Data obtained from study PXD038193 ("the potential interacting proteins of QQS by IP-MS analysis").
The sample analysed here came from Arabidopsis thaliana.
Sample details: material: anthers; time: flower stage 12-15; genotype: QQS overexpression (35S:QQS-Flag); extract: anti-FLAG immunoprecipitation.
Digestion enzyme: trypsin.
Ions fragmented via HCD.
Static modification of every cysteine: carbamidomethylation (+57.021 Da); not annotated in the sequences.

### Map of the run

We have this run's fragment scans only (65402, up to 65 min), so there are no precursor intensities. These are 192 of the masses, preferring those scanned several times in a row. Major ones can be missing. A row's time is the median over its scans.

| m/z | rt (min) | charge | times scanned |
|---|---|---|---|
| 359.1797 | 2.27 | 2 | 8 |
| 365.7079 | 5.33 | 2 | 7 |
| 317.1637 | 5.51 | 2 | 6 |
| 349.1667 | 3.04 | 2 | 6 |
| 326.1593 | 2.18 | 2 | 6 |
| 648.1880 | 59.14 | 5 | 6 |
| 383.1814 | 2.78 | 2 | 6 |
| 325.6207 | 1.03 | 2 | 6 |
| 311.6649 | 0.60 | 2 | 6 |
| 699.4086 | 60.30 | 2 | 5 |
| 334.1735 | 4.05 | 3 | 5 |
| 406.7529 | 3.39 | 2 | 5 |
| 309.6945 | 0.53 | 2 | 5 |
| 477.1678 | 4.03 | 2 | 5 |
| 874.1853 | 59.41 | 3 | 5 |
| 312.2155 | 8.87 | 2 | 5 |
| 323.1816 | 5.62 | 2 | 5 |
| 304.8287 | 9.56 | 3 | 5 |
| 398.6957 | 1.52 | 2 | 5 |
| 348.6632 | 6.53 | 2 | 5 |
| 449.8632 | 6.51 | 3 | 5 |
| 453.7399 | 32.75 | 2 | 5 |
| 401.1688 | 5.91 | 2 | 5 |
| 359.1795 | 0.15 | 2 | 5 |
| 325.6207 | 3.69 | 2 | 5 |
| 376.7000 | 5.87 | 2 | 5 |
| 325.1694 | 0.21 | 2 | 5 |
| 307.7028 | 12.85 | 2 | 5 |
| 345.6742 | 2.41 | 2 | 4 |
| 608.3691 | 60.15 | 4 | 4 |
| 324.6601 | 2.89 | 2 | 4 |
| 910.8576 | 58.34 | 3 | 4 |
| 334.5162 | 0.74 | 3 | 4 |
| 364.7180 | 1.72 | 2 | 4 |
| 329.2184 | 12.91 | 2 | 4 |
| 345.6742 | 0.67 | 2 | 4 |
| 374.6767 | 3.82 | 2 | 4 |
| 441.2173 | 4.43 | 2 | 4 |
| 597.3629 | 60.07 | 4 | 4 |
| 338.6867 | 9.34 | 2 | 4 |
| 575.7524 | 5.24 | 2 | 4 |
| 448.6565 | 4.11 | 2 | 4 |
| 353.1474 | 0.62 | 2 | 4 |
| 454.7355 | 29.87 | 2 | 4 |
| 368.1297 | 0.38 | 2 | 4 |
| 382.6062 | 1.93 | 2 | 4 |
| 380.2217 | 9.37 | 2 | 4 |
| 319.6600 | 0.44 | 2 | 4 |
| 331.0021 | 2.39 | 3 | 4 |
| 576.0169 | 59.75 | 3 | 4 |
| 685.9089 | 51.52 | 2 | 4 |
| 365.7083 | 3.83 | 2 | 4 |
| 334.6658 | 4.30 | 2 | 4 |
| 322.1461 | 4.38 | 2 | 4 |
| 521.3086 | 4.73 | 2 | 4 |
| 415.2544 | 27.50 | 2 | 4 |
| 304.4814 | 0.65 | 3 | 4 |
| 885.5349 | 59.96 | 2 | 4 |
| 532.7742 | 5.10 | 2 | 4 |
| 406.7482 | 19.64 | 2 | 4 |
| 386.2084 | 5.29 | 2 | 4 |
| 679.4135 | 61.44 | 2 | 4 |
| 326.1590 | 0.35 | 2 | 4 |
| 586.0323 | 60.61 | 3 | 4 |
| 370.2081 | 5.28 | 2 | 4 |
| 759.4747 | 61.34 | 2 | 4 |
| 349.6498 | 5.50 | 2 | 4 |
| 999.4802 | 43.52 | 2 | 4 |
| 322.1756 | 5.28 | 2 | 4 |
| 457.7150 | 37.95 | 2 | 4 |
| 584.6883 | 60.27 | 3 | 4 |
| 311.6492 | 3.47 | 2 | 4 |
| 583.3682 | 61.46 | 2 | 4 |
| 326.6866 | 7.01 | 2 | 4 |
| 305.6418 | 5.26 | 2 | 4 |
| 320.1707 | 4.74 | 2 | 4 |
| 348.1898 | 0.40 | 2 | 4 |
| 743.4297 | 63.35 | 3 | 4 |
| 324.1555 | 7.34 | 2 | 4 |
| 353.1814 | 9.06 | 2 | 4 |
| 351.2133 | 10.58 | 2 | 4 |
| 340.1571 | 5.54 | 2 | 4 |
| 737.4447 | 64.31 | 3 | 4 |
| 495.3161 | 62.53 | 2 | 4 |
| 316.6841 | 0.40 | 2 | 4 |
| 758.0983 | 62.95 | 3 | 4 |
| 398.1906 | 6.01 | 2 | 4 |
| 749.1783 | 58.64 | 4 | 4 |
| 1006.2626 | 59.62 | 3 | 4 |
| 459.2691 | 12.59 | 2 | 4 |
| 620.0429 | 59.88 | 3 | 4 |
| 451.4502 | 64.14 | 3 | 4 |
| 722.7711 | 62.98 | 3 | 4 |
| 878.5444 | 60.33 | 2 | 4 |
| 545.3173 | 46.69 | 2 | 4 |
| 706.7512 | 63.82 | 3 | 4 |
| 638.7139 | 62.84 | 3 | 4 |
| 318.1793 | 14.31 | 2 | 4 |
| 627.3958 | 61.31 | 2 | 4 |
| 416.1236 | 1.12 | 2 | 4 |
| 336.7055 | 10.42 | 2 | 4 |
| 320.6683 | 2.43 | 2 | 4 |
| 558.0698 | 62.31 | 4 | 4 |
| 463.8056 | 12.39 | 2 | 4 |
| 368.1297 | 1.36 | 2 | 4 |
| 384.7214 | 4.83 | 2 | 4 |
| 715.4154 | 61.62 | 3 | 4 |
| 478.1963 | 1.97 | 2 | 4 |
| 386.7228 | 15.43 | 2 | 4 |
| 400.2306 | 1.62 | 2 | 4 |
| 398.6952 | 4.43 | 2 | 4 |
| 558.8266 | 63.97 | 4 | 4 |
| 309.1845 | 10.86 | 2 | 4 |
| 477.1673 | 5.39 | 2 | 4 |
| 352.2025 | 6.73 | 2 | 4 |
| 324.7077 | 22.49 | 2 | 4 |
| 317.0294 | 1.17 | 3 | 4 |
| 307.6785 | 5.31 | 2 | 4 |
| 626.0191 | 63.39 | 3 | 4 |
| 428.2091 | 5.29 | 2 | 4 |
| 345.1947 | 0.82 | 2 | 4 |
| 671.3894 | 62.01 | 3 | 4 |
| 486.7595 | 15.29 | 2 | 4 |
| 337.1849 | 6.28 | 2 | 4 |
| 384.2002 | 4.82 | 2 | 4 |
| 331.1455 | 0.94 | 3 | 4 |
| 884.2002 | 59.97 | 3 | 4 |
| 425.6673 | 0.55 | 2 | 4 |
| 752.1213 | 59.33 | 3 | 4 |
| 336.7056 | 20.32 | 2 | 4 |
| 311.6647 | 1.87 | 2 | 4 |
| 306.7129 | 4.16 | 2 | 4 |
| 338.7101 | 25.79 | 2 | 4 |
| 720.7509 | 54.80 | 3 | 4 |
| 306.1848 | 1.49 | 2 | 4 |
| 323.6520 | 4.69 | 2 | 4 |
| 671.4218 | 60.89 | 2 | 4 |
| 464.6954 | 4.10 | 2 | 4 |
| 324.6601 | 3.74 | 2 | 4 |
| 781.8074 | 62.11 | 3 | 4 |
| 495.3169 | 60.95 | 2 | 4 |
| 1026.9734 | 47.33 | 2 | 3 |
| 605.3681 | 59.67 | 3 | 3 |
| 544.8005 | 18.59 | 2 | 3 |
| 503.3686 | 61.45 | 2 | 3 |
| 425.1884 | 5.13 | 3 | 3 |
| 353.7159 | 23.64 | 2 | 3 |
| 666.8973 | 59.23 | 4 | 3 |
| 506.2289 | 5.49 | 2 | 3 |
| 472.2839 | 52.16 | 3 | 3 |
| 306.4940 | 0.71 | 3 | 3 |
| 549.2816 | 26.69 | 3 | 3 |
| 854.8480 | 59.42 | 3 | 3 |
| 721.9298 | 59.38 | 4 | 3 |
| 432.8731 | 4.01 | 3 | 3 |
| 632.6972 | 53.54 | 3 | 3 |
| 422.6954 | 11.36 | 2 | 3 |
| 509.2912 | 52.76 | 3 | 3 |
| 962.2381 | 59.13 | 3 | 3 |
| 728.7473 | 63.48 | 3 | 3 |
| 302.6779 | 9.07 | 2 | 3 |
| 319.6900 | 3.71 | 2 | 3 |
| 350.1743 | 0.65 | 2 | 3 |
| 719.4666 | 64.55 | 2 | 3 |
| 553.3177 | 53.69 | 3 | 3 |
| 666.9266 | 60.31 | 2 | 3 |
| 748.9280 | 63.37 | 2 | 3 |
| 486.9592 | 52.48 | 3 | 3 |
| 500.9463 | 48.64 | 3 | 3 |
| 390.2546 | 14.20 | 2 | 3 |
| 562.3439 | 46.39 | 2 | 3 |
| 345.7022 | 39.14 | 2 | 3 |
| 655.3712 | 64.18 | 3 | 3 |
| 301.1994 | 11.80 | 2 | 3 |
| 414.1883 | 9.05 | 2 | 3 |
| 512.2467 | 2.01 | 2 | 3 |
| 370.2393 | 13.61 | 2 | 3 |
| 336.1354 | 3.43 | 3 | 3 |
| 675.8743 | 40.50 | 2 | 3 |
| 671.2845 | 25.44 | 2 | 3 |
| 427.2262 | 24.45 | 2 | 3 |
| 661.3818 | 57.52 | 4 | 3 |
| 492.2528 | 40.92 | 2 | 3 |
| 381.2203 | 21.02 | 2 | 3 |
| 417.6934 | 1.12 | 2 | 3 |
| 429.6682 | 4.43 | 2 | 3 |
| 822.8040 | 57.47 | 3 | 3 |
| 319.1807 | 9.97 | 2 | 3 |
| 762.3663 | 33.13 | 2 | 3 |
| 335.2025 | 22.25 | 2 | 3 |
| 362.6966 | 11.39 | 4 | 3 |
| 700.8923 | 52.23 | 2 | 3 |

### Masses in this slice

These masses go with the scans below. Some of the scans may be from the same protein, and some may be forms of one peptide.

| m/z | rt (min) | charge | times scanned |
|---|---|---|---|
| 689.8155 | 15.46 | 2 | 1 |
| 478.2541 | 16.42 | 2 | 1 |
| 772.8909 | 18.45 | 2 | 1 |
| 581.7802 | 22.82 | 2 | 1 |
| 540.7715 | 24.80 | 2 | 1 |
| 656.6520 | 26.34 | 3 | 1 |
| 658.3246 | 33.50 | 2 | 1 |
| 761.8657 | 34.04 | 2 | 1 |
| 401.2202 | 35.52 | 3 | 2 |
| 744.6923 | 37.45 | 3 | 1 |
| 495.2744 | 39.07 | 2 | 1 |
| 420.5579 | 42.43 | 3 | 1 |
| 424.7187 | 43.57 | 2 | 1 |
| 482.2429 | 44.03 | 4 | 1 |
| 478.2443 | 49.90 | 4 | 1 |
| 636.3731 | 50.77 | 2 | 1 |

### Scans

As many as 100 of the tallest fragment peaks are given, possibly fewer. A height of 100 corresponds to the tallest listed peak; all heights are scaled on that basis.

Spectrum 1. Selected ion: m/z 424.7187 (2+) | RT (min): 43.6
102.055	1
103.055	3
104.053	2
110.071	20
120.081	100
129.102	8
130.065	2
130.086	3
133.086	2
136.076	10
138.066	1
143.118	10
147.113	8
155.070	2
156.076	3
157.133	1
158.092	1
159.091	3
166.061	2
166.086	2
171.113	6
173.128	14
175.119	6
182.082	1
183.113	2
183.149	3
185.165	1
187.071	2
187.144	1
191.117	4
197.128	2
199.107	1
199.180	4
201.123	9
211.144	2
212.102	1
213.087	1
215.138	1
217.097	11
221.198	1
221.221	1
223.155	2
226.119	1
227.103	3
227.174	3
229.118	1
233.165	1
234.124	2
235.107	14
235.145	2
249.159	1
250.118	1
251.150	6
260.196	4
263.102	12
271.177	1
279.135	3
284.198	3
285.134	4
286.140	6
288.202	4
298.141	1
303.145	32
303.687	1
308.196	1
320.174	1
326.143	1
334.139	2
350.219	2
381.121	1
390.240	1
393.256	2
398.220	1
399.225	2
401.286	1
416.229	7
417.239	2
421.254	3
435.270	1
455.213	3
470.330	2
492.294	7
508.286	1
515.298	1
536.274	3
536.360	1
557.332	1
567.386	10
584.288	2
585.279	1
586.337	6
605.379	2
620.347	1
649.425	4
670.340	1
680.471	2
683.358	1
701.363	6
Top hit: FDAVIHF - 99%
Source protein: Bifunctional UDP-glucose 4-epimerase and UDP-xylose 4-epimerase 1 (UGE1, Q42605) (or a close relative)
Fragment ions: 110.071 is imm H | 120.081 is imm F | 143.118 is int(AV-CO) | 166.086 is y1 | 171.113 is int(AV) | 187.071 is int(DA) | 223.155 is int(IH-CO) | 235.107 is a2 | 251.150 is int(IH) | 263.102 is b2 | 284.198 is int(AVI) | 285.134 is y2-H2O | 286.140 is int(DAV) | 303.145 is y2 | 334.139 is b3 | 350.219 is int(VIH) | 398.220 is y3-H2O | 399.225 is int(DAVI) | 416.229 is y3 | 421.254 is int(AVIH) | 515.298 is y4 | 586.337 is y5 | 701.363 is y6

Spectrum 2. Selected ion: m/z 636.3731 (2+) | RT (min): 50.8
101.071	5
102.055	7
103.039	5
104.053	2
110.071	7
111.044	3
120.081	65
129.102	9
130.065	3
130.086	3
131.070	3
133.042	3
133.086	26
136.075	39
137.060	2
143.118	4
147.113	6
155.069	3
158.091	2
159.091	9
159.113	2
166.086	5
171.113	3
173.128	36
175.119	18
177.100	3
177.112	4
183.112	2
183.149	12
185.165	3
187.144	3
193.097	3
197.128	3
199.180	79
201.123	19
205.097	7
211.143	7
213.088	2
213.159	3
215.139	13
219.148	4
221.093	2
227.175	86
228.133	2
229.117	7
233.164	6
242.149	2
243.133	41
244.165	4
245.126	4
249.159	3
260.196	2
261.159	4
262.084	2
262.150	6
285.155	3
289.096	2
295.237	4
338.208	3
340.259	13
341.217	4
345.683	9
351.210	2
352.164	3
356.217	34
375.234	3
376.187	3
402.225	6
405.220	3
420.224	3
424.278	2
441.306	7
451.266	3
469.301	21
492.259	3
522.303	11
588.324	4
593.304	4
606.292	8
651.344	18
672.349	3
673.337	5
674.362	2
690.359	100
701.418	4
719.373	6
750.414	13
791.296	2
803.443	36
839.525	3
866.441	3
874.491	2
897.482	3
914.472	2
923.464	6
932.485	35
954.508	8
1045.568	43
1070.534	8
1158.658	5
Top hit: ILLELPTSMVR - 99%
Source protein: BEACH domain-containing protein C2 (BCHC2, F4IG73)
Fragment ions: 102.055 is imm E | 104.053 is imm M | 158.091 is y1-NH3 | 175.119 is y1 | 183.149 is int(LP-CO) | 199.180 is a2 | 211.143 is int(LP) | 215.139 is int(LE-CO) | 227.175 is b2 | 243.133 is int(LE) | 338.208 is int(LLE-H2O) | 340.259 is b3 | 345.683 is y6++ | 356.217 is int(LLE) | 402.225 is y7++ | 441.306 is a4 | 469.301 is b4 | 492.259 is y4 | 593.304 is y5 | 672.349 is y6-H2O | 673.337 is y6-NH3 | 690.359 is y6 | 803.443 is y7 | 914.472 is y8-H2O | 932.485 is y8 | 1045.568 is y9 | 1158.658 is y10

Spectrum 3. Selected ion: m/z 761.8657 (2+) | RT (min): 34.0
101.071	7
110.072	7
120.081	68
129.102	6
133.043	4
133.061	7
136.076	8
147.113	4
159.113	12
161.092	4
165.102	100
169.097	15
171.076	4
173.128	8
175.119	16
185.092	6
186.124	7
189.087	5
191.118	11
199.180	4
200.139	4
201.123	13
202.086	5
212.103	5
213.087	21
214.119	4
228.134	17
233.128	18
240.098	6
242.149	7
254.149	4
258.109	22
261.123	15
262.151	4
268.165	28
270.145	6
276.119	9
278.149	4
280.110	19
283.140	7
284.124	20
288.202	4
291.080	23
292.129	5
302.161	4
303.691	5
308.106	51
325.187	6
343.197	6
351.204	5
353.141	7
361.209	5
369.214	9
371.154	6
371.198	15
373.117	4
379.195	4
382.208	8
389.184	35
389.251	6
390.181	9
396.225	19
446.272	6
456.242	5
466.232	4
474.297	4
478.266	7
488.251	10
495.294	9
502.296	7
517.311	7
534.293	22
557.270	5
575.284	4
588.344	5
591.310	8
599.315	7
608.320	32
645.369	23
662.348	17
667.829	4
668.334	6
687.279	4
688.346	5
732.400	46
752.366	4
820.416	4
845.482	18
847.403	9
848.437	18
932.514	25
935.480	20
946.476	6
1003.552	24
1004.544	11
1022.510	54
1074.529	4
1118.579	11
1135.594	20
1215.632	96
Top hit: FCPDASLSGAAGTLR - 99%
Source protein: BEACH domain-containing protein C2 (BCHC2, F4IG73)
Fragment ions: 120.081 is imm F | 133.043 is imm C(cam) | 175.119 is y1 | 280.110 is a2 | 284.124 is int(PDA) | 288.202 is y2 | 308.106 is b2 | 343.197 is int(AGTL) | 371.154 is int(PDAS) | 373.117 is int(CPD) | 389.251 is y3 | 446.272 is y4 | 517.311 is y5 | 588.344 is y6 | 599.315 is y13-H2O++ | 608.320 is y13++ | 645.369 is y7 | 732.400 is y8 | 845.482 is y9 | 932.514 is y10 | 1003.552 is y11 | 1118.579 is y12 | 1215.632 is y13

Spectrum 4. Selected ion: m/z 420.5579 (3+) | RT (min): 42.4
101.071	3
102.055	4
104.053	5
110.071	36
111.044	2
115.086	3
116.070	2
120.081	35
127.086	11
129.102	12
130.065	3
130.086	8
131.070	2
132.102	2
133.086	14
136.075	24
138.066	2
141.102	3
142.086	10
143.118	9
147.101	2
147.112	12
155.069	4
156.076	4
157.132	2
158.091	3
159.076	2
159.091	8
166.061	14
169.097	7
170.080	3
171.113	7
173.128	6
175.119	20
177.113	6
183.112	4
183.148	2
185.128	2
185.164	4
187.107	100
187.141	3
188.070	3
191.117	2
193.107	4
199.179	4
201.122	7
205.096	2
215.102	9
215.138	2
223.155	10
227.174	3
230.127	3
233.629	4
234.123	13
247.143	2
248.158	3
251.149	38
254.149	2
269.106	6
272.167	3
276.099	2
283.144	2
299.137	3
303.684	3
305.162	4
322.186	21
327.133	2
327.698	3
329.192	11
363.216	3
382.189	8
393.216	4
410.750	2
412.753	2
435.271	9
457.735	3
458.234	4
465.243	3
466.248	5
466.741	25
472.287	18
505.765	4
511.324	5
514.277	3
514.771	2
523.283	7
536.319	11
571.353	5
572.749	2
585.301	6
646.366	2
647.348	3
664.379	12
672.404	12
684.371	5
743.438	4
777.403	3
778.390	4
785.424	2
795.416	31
Top hit: DVLHMQTIFR - 99%
Source protein: BEACH domain-containing protein C2 (BCHC2, F4IG73)
Fragment ions: 101.071 is imm Q | 104.053 is imm M | 110.071 is imm H | 120.081 is imm F | 158.091 is y1-NH3 | 175.119 is y1 | 187.107 is a2 | 215.102 is b2 | 215.138 is int(TI) | 223.155 is int(LH-CO) | 251.149 is int(LH) | 269.106 is int(HM) | 305.162 is y2-NH3 | 322.186 is y2 | 382.189 is int(LHM) | 435.271 is y3 | 457.735 is y7-H2O++ | 465.243 is b4 | 466.741 is y7++ | 514.277 is y8-H2O++ | 514.771 is y8-NH3++ | 523.283 is y8++ | 536.319 is y4 | 646.366 is y5-H2O | 647.348 is y5-NH3 | 664.379 is y5 | 777.403 is y6-H2O | 778.390 is y6-NH3 | 795.416 is y6

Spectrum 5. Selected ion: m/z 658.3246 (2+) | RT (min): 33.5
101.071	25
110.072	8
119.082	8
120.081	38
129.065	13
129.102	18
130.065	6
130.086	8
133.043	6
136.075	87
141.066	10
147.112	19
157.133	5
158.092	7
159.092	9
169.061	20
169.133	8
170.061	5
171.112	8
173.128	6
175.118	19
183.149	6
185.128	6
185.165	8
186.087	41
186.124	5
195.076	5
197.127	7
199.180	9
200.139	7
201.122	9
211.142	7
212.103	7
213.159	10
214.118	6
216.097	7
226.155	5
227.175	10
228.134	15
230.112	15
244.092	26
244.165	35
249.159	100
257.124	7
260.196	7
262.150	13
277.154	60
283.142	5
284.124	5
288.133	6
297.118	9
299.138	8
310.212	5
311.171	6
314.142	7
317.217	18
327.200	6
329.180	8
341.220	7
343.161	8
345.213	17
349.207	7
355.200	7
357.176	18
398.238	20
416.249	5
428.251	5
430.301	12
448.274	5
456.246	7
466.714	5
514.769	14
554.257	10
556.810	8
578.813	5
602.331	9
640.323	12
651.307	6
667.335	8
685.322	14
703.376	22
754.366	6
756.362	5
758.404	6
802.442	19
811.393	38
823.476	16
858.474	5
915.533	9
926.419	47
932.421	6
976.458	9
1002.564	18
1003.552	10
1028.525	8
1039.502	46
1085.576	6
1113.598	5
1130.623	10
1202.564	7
Top hit: LYIDGSLYESR - 90%
Source protein: BEACH domain-containing protein C2 (BCHC2, F4IG73)
Fragment ions: 136.075 is imm Y | 158.092 is y1-NH3 | 175.118 is y1 | 249.159 is a2 | 262.150 is y2 | 277.154 is b2 | 554.257 is y4 | 667.335 is y5 | 754.366 is y6 | 811.393 is y7 | 926.419 is y8 | 1039.502 is y9 | 1202.564 is y10

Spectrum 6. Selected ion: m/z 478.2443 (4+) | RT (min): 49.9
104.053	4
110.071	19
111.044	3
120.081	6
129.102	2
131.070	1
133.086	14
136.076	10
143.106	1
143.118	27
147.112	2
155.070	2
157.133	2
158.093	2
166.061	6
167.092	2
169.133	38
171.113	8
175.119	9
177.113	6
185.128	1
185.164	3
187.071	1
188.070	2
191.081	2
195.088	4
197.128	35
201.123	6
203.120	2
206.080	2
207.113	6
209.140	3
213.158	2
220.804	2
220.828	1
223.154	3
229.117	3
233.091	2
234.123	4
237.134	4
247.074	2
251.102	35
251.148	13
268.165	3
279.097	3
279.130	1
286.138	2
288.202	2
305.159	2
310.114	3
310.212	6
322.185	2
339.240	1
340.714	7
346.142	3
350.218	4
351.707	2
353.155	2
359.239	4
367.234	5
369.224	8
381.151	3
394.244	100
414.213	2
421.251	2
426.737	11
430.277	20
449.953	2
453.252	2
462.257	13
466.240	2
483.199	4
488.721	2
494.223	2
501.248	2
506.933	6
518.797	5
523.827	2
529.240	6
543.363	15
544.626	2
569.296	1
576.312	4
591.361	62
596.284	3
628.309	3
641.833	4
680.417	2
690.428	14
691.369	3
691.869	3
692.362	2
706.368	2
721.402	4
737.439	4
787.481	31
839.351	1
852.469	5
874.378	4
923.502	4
Top hit: DYIHVMDLADGHIAALR - 99%
Source protein: Bifunctional UDP-glucose 4-epimerase and UDP-xylose 4-epimerase 1 (UGE1, Q42605) (or a close relative)
Fragment ions: 104.053 is imm M | 110.071 is imm H | 136.076 is imm Y | 158.093 is y1-NH3 | 175.119 is y1 | 251.102 is a2 | 279.097 is b2 | 288.202 is y2 | 310.114 is int(DGH) | 322.185 is int(HIA) | 340.714 is y6++ | 346.142 is int(VMD) | 350.218 is int(IHV) | 359.239 is y3 | 369.224 is y7++ | 381.151 is int(ADGH) | 414.213 is int(YIH) | 426.737 is y8++ | 430.277 is y4 | 453.252 is y9-H2O++ | 462.257 is y9++ | 483.199 is int(HVMD) | 501.248 is a4 | 506.933 is y14+++ | 518.797 is y10++ | 529.240 is b4 | 543.363 is y5 | 544.626 is y15+++ | 576.312 is y11++ | 628.309 is b5 | 641.833 is y12++ | 680.417 is y6 | 691.369 is y13++ | 691.869 is y13++ isotope | 737.439 is y7 | 852.469 is y8 | 874.378 is b7 | 923.502 is y9

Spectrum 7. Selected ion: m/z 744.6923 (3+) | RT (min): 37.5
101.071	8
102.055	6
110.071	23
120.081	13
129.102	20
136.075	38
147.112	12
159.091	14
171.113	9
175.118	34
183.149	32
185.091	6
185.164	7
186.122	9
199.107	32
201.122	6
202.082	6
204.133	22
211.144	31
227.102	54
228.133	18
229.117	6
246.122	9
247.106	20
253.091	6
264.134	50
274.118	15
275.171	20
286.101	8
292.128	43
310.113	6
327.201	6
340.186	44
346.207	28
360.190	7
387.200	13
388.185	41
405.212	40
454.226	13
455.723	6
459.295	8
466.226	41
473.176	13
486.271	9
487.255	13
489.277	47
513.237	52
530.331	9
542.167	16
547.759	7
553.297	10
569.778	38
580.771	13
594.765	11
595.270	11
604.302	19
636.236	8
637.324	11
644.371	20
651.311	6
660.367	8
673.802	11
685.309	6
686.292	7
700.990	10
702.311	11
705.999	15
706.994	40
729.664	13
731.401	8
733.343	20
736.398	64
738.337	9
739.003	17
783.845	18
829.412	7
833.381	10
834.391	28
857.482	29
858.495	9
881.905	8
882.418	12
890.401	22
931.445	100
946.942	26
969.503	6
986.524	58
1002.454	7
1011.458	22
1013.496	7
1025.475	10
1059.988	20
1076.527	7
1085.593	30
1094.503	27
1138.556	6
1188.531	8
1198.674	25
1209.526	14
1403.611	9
Top hit: LPELNVYGHDYPTEDGSAVR - 99%
Source protein: Bifunctional UDP-glucose 4-epimerase and UDP-xylose 4-epimerase 1 (UGE1, Q42605)
Fragment ions: 102.055 is imm E | 110.071 is imm H | 136.075 is imm Y | 175.118 is y1 | 183.149 is a2 | 211.144 is b2 | 310.113 is int(GHD) | 327.201 is int(LNV) | 340.186 is b3 | 454.226 is int(PELN) | 466.226 is y9++ | 473.176 is int(YGHD) | 489.277 is y5 | 547.759 is y10++ | 553.297 is int(PELNV) | 569.778 is b10++ | 604.302 is y6 | 651.311 is b11++ | 673.802 is y12++ | 702.311 is y13++ | 706.994 is y19+++ | 733.343 is y7 | 739.003 is prec-NH3+++ | 783.845 is y14++ | 833.381 is y15++ | 834.391 is y8 | 890.401 is y16++ | 931.445 is y9 | 946.942 is y17++ | 1002.454 is y18-H2O++ | 1011.458 is y18++ | 1059.988 is y19++ | 1094.503 is y10 | 1138.556 is b10 | 1209.526 is y11 | 1403.611 is y13
Apparently also in the isolation window: QYLVENVNALAAGK, charge 2, m/z 745.41; its peaks: 147.112 is y1 | 204.133 is y2 | 275.171 is y3 | 292.128 is b2 | 346.207 is y4 | 405.212 is b3 | 459.295 is y5 | 530.331 is y6 | 644.371 is y7 | 857.482 is y9 | 986.524 is y10 | 1085.593 is y11 | 1198.674 is y12

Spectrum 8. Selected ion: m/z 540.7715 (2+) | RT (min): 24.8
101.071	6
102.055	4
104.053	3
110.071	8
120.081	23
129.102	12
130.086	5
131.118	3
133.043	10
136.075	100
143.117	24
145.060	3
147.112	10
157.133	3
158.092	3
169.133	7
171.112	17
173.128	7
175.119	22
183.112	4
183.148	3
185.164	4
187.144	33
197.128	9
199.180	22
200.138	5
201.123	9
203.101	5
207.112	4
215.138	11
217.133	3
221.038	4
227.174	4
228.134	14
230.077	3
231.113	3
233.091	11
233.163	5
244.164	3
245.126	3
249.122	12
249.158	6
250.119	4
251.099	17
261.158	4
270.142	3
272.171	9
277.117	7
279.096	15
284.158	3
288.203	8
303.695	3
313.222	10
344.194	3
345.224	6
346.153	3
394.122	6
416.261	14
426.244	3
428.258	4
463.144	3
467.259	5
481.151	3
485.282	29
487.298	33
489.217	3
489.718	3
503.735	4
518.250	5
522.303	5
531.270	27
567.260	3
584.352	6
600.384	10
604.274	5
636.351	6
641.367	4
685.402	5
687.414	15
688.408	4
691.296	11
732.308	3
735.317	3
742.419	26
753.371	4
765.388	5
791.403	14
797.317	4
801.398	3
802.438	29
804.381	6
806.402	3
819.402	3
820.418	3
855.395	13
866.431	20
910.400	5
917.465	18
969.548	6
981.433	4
Top hit: YDDSLAAGLR - 99%
Source protein: Aminopeptidase M1 (APM1, Q8VZH2)
Fragment ions: 136.075 is imm Y | 158.092 is y1-NH3 | 175.119 is y1 | 251.099 is a2 | 279.096 is b2 | 288.203 is y2 | 345.224 is y3 | 394.122 is b3 | 416.261 is y4 | 463.144 is b4-H2O | 481.151 is b4 | 487.298 is y5 | 600.384 is y6 | 687.414 is y7 | 802.438 is y8 | 917.465 is y9

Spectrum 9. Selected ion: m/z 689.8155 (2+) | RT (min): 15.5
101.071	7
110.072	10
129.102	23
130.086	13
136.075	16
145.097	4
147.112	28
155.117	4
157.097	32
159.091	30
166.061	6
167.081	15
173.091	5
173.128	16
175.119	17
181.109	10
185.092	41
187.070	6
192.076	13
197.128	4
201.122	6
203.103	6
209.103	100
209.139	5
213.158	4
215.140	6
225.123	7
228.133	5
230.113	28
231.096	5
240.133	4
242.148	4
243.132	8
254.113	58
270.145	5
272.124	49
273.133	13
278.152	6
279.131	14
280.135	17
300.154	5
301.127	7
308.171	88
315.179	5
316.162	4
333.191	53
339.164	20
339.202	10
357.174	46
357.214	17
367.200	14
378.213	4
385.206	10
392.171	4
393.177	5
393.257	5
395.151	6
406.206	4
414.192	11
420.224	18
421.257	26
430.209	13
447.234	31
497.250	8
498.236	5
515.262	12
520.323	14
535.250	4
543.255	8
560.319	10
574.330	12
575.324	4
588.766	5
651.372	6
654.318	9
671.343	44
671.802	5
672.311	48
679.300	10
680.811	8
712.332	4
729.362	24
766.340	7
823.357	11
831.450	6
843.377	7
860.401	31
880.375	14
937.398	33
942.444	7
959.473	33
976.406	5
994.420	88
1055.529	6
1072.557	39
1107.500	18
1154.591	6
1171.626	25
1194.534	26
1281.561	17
Top hit: PSSLGGGGSGSDSWK - 99%
Source protein: BEACH domain-containing protein C2 (BCHC2, F4IG73)
Fragment ions: 129.102 is y1-H2O | 130.086 is y1-NH3 | 147.112 is y1 | 157.097 is a2 | 159.091 is imm W | 167.081 is b2-H2O | 185.092 is b2 | 228.133 is int(LGG) | 254.113 is b3-H2O | 272.124 is b3 | 315.179 is y2-H2O | 316.162 is y2-NH3 | 333.191 is y2 | 357.214 is a4 | 367.200 is b4-H2O | 385.206 is b4 | 420.224 is y3 | 535.250 is y4 | 588.766 is y13-H2O++ | 679.300 is y6 | 680.811 is prec-H2O++ | 766.340 is y7 | 823.357 is y8 | 880.375 is y9 | 937.398 is y10 | 976.406 is y11-H2O | 994.420 is y11 | 1107.500 is y12 | 1194.534 is y13 | 1281.561 is y14

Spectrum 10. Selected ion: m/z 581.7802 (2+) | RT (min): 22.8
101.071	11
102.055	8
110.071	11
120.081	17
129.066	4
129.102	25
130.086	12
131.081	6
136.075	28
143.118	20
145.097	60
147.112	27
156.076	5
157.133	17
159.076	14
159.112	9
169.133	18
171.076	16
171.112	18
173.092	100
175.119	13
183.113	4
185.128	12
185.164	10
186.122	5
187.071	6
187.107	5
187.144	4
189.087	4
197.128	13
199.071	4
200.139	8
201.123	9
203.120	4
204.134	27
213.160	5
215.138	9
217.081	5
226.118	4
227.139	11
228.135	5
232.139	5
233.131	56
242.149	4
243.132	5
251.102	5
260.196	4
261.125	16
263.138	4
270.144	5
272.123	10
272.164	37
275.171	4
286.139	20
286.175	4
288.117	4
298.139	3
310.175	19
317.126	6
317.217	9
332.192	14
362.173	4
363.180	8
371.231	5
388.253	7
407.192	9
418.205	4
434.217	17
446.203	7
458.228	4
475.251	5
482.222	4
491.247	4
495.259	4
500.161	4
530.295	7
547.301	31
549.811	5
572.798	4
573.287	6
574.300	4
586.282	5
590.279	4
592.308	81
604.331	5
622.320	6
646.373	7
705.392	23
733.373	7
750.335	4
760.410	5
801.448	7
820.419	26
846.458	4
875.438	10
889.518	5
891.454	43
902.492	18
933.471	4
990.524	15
Top hit: TGEDNVLAMGR - 90%
Source protein: BEACH domain-containing protein C2 (BCHC2, F4IG73)
Fragment ions: 102.055 is imm E | 131.081 is a2 | 159.076 is b2 | 175.119 is y1 | 232.139 is y2 | 288.117 is b3 | 363.180 is y3 | 434.217 is y4 | 500.161 is b5-NH3 | 547.301 is y5 | 646.373 is y6 | 760.410 is y7 | 875.438 is y8

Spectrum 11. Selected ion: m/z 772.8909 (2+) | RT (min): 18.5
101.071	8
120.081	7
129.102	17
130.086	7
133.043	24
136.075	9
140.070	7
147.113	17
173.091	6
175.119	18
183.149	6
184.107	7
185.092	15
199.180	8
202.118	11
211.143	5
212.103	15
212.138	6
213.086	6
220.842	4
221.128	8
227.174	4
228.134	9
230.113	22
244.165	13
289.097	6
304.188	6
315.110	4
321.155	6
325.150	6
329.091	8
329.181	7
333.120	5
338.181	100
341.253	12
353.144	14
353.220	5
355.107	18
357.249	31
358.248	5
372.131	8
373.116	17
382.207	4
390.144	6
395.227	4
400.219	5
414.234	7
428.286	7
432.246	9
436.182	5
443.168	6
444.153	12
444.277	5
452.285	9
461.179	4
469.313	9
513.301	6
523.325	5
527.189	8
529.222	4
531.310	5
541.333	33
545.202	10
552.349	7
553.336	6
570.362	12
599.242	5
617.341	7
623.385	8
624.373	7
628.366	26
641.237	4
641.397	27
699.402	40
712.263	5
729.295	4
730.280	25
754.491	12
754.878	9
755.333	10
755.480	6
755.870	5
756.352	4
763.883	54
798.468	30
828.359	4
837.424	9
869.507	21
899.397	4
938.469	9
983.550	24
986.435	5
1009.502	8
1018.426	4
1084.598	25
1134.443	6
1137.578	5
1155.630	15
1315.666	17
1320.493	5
Top hit: QTCATNAVASPSPLK - 99%
Source protein: BEACH domain-containing protein C2 (BCHC2, F4IG73)
Fragment ions: 101.071 is a1 | 129.102 is y1-H2O | 130.086 is y1-NH3 | 133.043 is imm C(cam) | 147.113 is y1 | 173.091 is int(AT) | 183.149 is int(PL-CO) | 185.092 is int(SP) | 202.118 is a2 | 211.143 is int(PL) | 212.103 is b2-H2O | 213.086 is b2-NH3 | 230.113 is b2 | 315.110 is int(TCA-H2O) | 329.181 is int(AVAS) | 333.120 is int(TCA) | 357.249 is y3 | 372.131 is b3-H2O | 373.116 is b3-NH3 | 390.144 is b3 | 395.227 is int(PSPL) | 443.168 is b4-H2O | 444.153 is b4-NH3 | 444.277 is y4 | 461.179 is b4 | 523.325 is y5-H2O | 541.333 is y5 | 545.202 is b5-NH3 | 628.366 is y6 | 699.402 is y7 | 729.295 is b7-H2O | 730.280 is b7-NH3 | 763.883 is prec-H2O++ | 798.468 is y8 | 828.359 is b8-H2O | 869.507 is y9 | 899.397 is b9-H2O | 983.550 is y10 | 986.435 is b10-H2O | 1084.598 is y11 | 1155.630 is y12 | 1315.666 is y13

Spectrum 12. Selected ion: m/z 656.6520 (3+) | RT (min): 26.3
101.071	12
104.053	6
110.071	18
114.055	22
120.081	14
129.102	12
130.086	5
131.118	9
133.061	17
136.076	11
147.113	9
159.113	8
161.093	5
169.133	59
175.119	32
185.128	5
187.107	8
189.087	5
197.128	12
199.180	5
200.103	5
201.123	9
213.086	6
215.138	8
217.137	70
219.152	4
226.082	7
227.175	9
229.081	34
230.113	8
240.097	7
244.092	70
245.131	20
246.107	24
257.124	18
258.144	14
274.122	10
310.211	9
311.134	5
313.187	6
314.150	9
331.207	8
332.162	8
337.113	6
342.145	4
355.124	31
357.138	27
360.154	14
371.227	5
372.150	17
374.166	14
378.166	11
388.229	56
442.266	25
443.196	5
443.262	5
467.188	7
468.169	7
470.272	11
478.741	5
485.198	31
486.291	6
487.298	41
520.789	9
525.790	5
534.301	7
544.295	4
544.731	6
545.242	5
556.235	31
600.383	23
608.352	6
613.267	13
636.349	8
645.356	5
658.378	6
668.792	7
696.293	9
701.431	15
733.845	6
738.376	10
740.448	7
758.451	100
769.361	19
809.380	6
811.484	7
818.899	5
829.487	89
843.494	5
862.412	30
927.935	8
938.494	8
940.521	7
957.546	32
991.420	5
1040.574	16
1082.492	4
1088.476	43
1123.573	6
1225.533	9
Top hit: IMSVAIQHPGNNEELCR - 99%
Source protein: BEACH domain-containing protein C2 (BCHC2, F4IG73)
Fragment ions: 101.071 is imm Q | 104.053 is imm M | 110.071 is imm H | 175.119 is y1 | 217.137 is a2 | 245.131 is b2 | 314.150 is b3-H2O | 332.162 is b3 | 613.267 is y10++ | 668.792 is y11-NH3++ | 733.845 is y12++ | 769.361 is y13++ | 818.899 is y14++ | 862.412 is y15++ | 927.935 is y16++ | 991.420 is y8 | 1088.476 is y9 | 1225.533 is y10

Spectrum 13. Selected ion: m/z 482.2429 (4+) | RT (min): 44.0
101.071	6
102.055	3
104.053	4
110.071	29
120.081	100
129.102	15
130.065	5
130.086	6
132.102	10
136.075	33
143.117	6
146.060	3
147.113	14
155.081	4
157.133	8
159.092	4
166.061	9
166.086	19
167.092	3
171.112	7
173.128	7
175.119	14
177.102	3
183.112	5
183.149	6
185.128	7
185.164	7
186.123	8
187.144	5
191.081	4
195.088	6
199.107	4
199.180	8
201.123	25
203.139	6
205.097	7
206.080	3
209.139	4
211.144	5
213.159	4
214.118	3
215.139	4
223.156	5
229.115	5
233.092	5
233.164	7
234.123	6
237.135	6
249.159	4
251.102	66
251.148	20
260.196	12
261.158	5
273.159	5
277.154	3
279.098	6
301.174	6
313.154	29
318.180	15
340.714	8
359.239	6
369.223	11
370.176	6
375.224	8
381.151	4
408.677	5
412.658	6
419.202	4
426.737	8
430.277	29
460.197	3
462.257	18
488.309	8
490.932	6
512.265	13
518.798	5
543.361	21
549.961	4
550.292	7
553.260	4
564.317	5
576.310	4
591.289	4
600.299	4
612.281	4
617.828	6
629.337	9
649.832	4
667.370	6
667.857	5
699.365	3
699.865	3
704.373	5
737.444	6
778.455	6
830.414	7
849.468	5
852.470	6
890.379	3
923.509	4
Compared with scan 6, the neutral mass is about 15.99 Da heavier. The peaks in common include that scan's y7, y7++, y8, y8++, y9, y9++, y10++ and y11++. Moved by the same mass, divided by the ion's charge: that scan's b7 to 890.379, y12++ to 649.832, y13++ to 699.365, y14+++ to 512.265, y15+++ to 549.961.
Top hit: DYIHVM(+15.99)DLADGHIAALR - 99%
Source protein: Bifunctional UDP-glucose 4-epimerase and UDP-xylose 4-epimerase 1 (UGE1, Q42605) (or a close relative)
Fragment ions: 104.053 is imm M | 110.071 is imm H | 136.075 is imm Y | 175.119 is y1 | 251.102 is a2 | 279.098 is b2 | 340.714 is y6++ | 359.239 is y3 | 369.223 is y7++ | 381.151 is int(ADGH) | 426.737 is y8++ | 430.277 is y4 | 462.257 is y9++ | 512.265 is y14+++ | 518.798 is y10++ | 543.361 is y5 | 549.961 is y15+++ | 550.292 is y15+++ isotope | 576.310 is y11++ | 617.828 is y12-CH4SO++ | 649.832 is y12++ | 667.370 is y13-CH4SO++ | 699.365 is y13++ | 699.865 is y13++ isotope | 737.444 is y7 | 852.470 is y8 | 890.379 is b7 | 923.509 is y9

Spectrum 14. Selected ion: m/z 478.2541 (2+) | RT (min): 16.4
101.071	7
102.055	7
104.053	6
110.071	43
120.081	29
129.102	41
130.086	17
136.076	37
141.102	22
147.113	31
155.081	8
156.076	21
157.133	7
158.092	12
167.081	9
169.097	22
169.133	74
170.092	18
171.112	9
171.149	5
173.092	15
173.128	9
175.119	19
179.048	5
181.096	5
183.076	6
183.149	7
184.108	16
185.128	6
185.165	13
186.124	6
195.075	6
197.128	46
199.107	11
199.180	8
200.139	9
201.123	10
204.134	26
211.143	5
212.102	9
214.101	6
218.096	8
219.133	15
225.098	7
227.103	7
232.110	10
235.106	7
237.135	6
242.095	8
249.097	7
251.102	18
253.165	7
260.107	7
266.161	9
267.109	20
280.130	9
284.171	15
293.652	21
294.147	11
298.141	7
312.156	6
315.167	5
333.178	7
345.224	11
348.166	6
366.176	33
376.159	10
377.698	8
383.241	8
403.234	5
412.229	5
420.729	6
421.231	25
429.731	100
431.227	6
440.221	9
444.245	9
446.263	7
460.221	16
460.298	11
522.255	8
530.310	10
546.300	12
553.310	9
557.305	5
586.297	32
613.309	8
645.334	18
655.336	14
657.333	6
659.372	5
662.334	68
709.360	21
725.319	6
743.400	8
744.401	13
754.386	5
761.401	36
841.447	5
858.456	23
Top hit: NPVDFVHK - 99%
Source protein: BEACH domain-containing protein C2 (BCHC2, F4IG73)
Fragment ions: 110.071 is imm H | 120.081 is imm F | 129.102 is y1-H2O | 130.086 is y1-NH3 | 147.113 is y1 | 184.108 is a2 | 195.075 is b2-NH3 | 212.102 is b2 | 266.161 is y2-H2O | 284.171 is y2 | 294.147 is b3-NH3 | 383.241 is y3 | 412.229 is y7-H2O++ | 421.231 is y7++ | 530.310 is y4 | 645.334 is y5 | 744.401 is y6 | 841.447 is y7

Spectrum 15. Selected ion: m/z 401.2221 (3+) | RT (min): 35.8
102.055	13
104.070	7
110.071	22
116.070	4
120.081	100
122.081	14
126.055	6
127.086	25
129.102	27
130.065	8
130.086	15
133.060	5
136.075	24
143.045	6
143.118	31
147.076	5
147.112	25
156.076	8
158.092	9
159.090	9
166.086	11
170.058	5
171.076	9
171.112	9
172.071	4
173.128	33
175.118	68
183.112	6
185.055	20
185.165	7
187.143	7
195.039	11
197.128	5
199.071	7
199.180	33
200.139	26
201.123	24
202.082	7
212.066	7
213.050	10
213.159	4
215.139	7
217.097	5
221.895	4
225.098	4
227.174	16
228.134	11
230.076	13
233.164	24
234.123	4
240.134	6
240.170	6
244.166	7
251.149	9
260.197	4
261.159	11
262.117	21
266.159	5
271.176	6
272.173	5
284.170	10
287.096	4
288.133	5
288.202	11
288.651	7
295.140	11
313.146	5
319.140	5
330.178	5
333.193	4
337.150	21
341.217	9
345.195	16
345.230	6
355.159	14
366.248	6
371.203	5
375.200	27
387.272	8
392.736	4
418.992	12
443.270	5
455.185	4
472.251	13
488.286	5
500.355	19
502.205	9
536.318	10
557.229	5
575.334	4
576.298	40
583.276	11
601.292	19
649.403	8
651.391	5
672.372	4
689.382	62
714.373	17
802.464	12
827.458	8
Top hit: LFNLLETSHK - 99%
Source protein: DUF7794 domain-containing protein (C24_LOCUS13725, A0A5S9XF67)
Fragment ions: 102.055 is imm E | 110.071 is imm H | 120.081 is imm F | 129.102 is y1-H2O | 130.086 is y1-NH3 | 147.112 is y1 | 233.164 is a2 | 261.159 is b2 | 266.159 is y2-H2O | 284.170 is y2 | 341.217 is int(NLL) | 371.203 is y3 | 375.200 is b3 | 455.185 is int(ETSH) | 472.251 is y4 | 488.286 is b4 | 583.276 is y5-H2O | 601.292 is y5 | 714.373 is y6 | 827.458 is y7

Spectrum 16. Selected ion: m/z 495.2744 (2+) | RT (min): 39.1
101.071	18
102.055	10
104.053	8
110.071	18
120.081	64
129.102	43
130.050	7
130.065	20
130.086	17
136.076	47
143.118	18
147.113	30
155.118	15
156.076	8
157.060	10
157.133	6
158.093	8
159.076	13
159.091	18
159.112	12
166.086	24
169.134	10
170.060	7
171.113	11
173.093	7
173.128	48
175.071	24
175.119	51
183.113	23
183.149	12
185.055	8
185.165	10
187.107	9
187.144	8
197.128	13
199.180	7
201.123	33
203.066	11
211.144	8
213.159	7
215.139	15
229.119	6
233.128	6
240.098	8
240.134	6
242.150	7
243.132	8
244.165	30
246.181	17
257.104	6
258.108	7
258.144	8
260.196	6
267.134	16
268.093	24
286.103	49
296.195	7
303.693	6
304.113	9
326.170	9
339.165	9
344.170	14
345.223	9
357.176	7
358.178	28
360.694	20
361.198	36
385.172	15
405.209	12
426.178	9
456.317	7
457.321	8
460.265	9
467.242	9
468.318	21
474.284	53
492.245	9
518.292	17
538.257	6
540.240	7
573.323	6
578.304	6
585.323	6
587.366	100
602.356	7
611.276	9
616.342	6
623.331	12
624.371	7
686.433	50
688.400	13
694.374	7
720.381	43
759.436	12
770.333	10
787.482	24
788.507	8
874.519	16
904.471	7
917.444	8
Top hit: DSTVLLWR - 99%
Source protein: BEACH domain-containing protein C2 (BCHC2, F4IG73)
Fragment ions: 158.093 is y1-NH3 | 159.091 is imm W | 175.071 is a2 | 175.119 is y1 | 185.055 is b2-H2O | 203.066 is b2 | 286.103 is b3-H2O | 304.113 is b3 | 344.170 is y2-NH3 | 361.198 is y2 | 385.172 is b4-H2O | 474.284 is y3 | 587.366 is y4 | 686.433 is y5 | 787.482 is y6 | 874.519 is y7

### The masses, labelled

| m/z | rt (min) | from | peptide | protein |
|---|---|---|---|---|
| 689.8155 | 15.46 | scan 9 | PSSLGGGGSGSDSWK | BCHC2 |
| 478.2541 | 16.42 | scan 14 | NPVDFVHK | BCHC2 |
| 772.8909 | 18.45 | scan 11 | QTCATNAVASPSPLK | BCHC2 |
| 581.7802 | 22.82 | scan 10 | TGEDNVLAMGR | BCHC2 |
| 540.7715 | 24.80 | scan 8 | YDDSLAAGLR | APM1 |
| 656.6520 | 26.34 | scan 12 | IMSVAIQHPGNNEELCR | BCHC2 |
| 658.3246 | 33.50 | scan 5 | LYIDGSLYESR | BCHC2 |
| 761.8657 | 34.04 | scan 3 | FCPDASLSGAAGTLR | BCHC2 |
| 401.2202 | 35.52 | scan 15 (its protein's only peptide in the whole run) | LFNLLETSHK | DUF7794 domain-containing protein (A0A5S9XF67) (rests on one peptide) |
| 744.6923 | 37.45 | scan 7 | LPELNVYGHDYPTEDGSAVR | UGE1 |
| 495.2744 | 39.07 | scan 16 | DSTVLLWR | BCHC2 |
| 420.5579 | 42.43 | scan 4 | DVLHMQTIFR | BCHC2 |
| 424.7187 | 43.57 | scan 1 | FDAVIHF | UGE1 (or a close relative) |
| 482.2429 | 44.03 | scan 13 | DYIHVM(+15.99)DLADGHIAALR | UGE1 (or a close relative) |
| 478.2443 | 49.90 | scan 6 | DYIHVMDLADGHIAALR | UGE1 (or a close relative) |
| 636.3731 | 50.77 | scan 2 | ILLELPTSMVR | BCHC2 |

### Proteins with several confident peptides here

- Scans 1, 6, 7 and 13: 3 peptides of Bifunctional UDP-glucose 4-epimerase and UDP-xylose 4-epimerase 1 (UGE1, Q42605). These scans cover residues 84-90 and 221-257 of its 351 residues. 2 of the peptides could also come from a close relative.
- Scans 2, 3, 4, 5, 9, 10, 11, 12, 14 and 16: 10 peptides of BEACH domain-containing protein C2 (BCHC2, F4IG73). These scans cover residues 516-526, 641-655, 723-739, 1014-1024, 1447-1461, 1559-1573, 2156-2166, 2474-2481, 2569-2578 and 2744-2751 of its 3001 residues.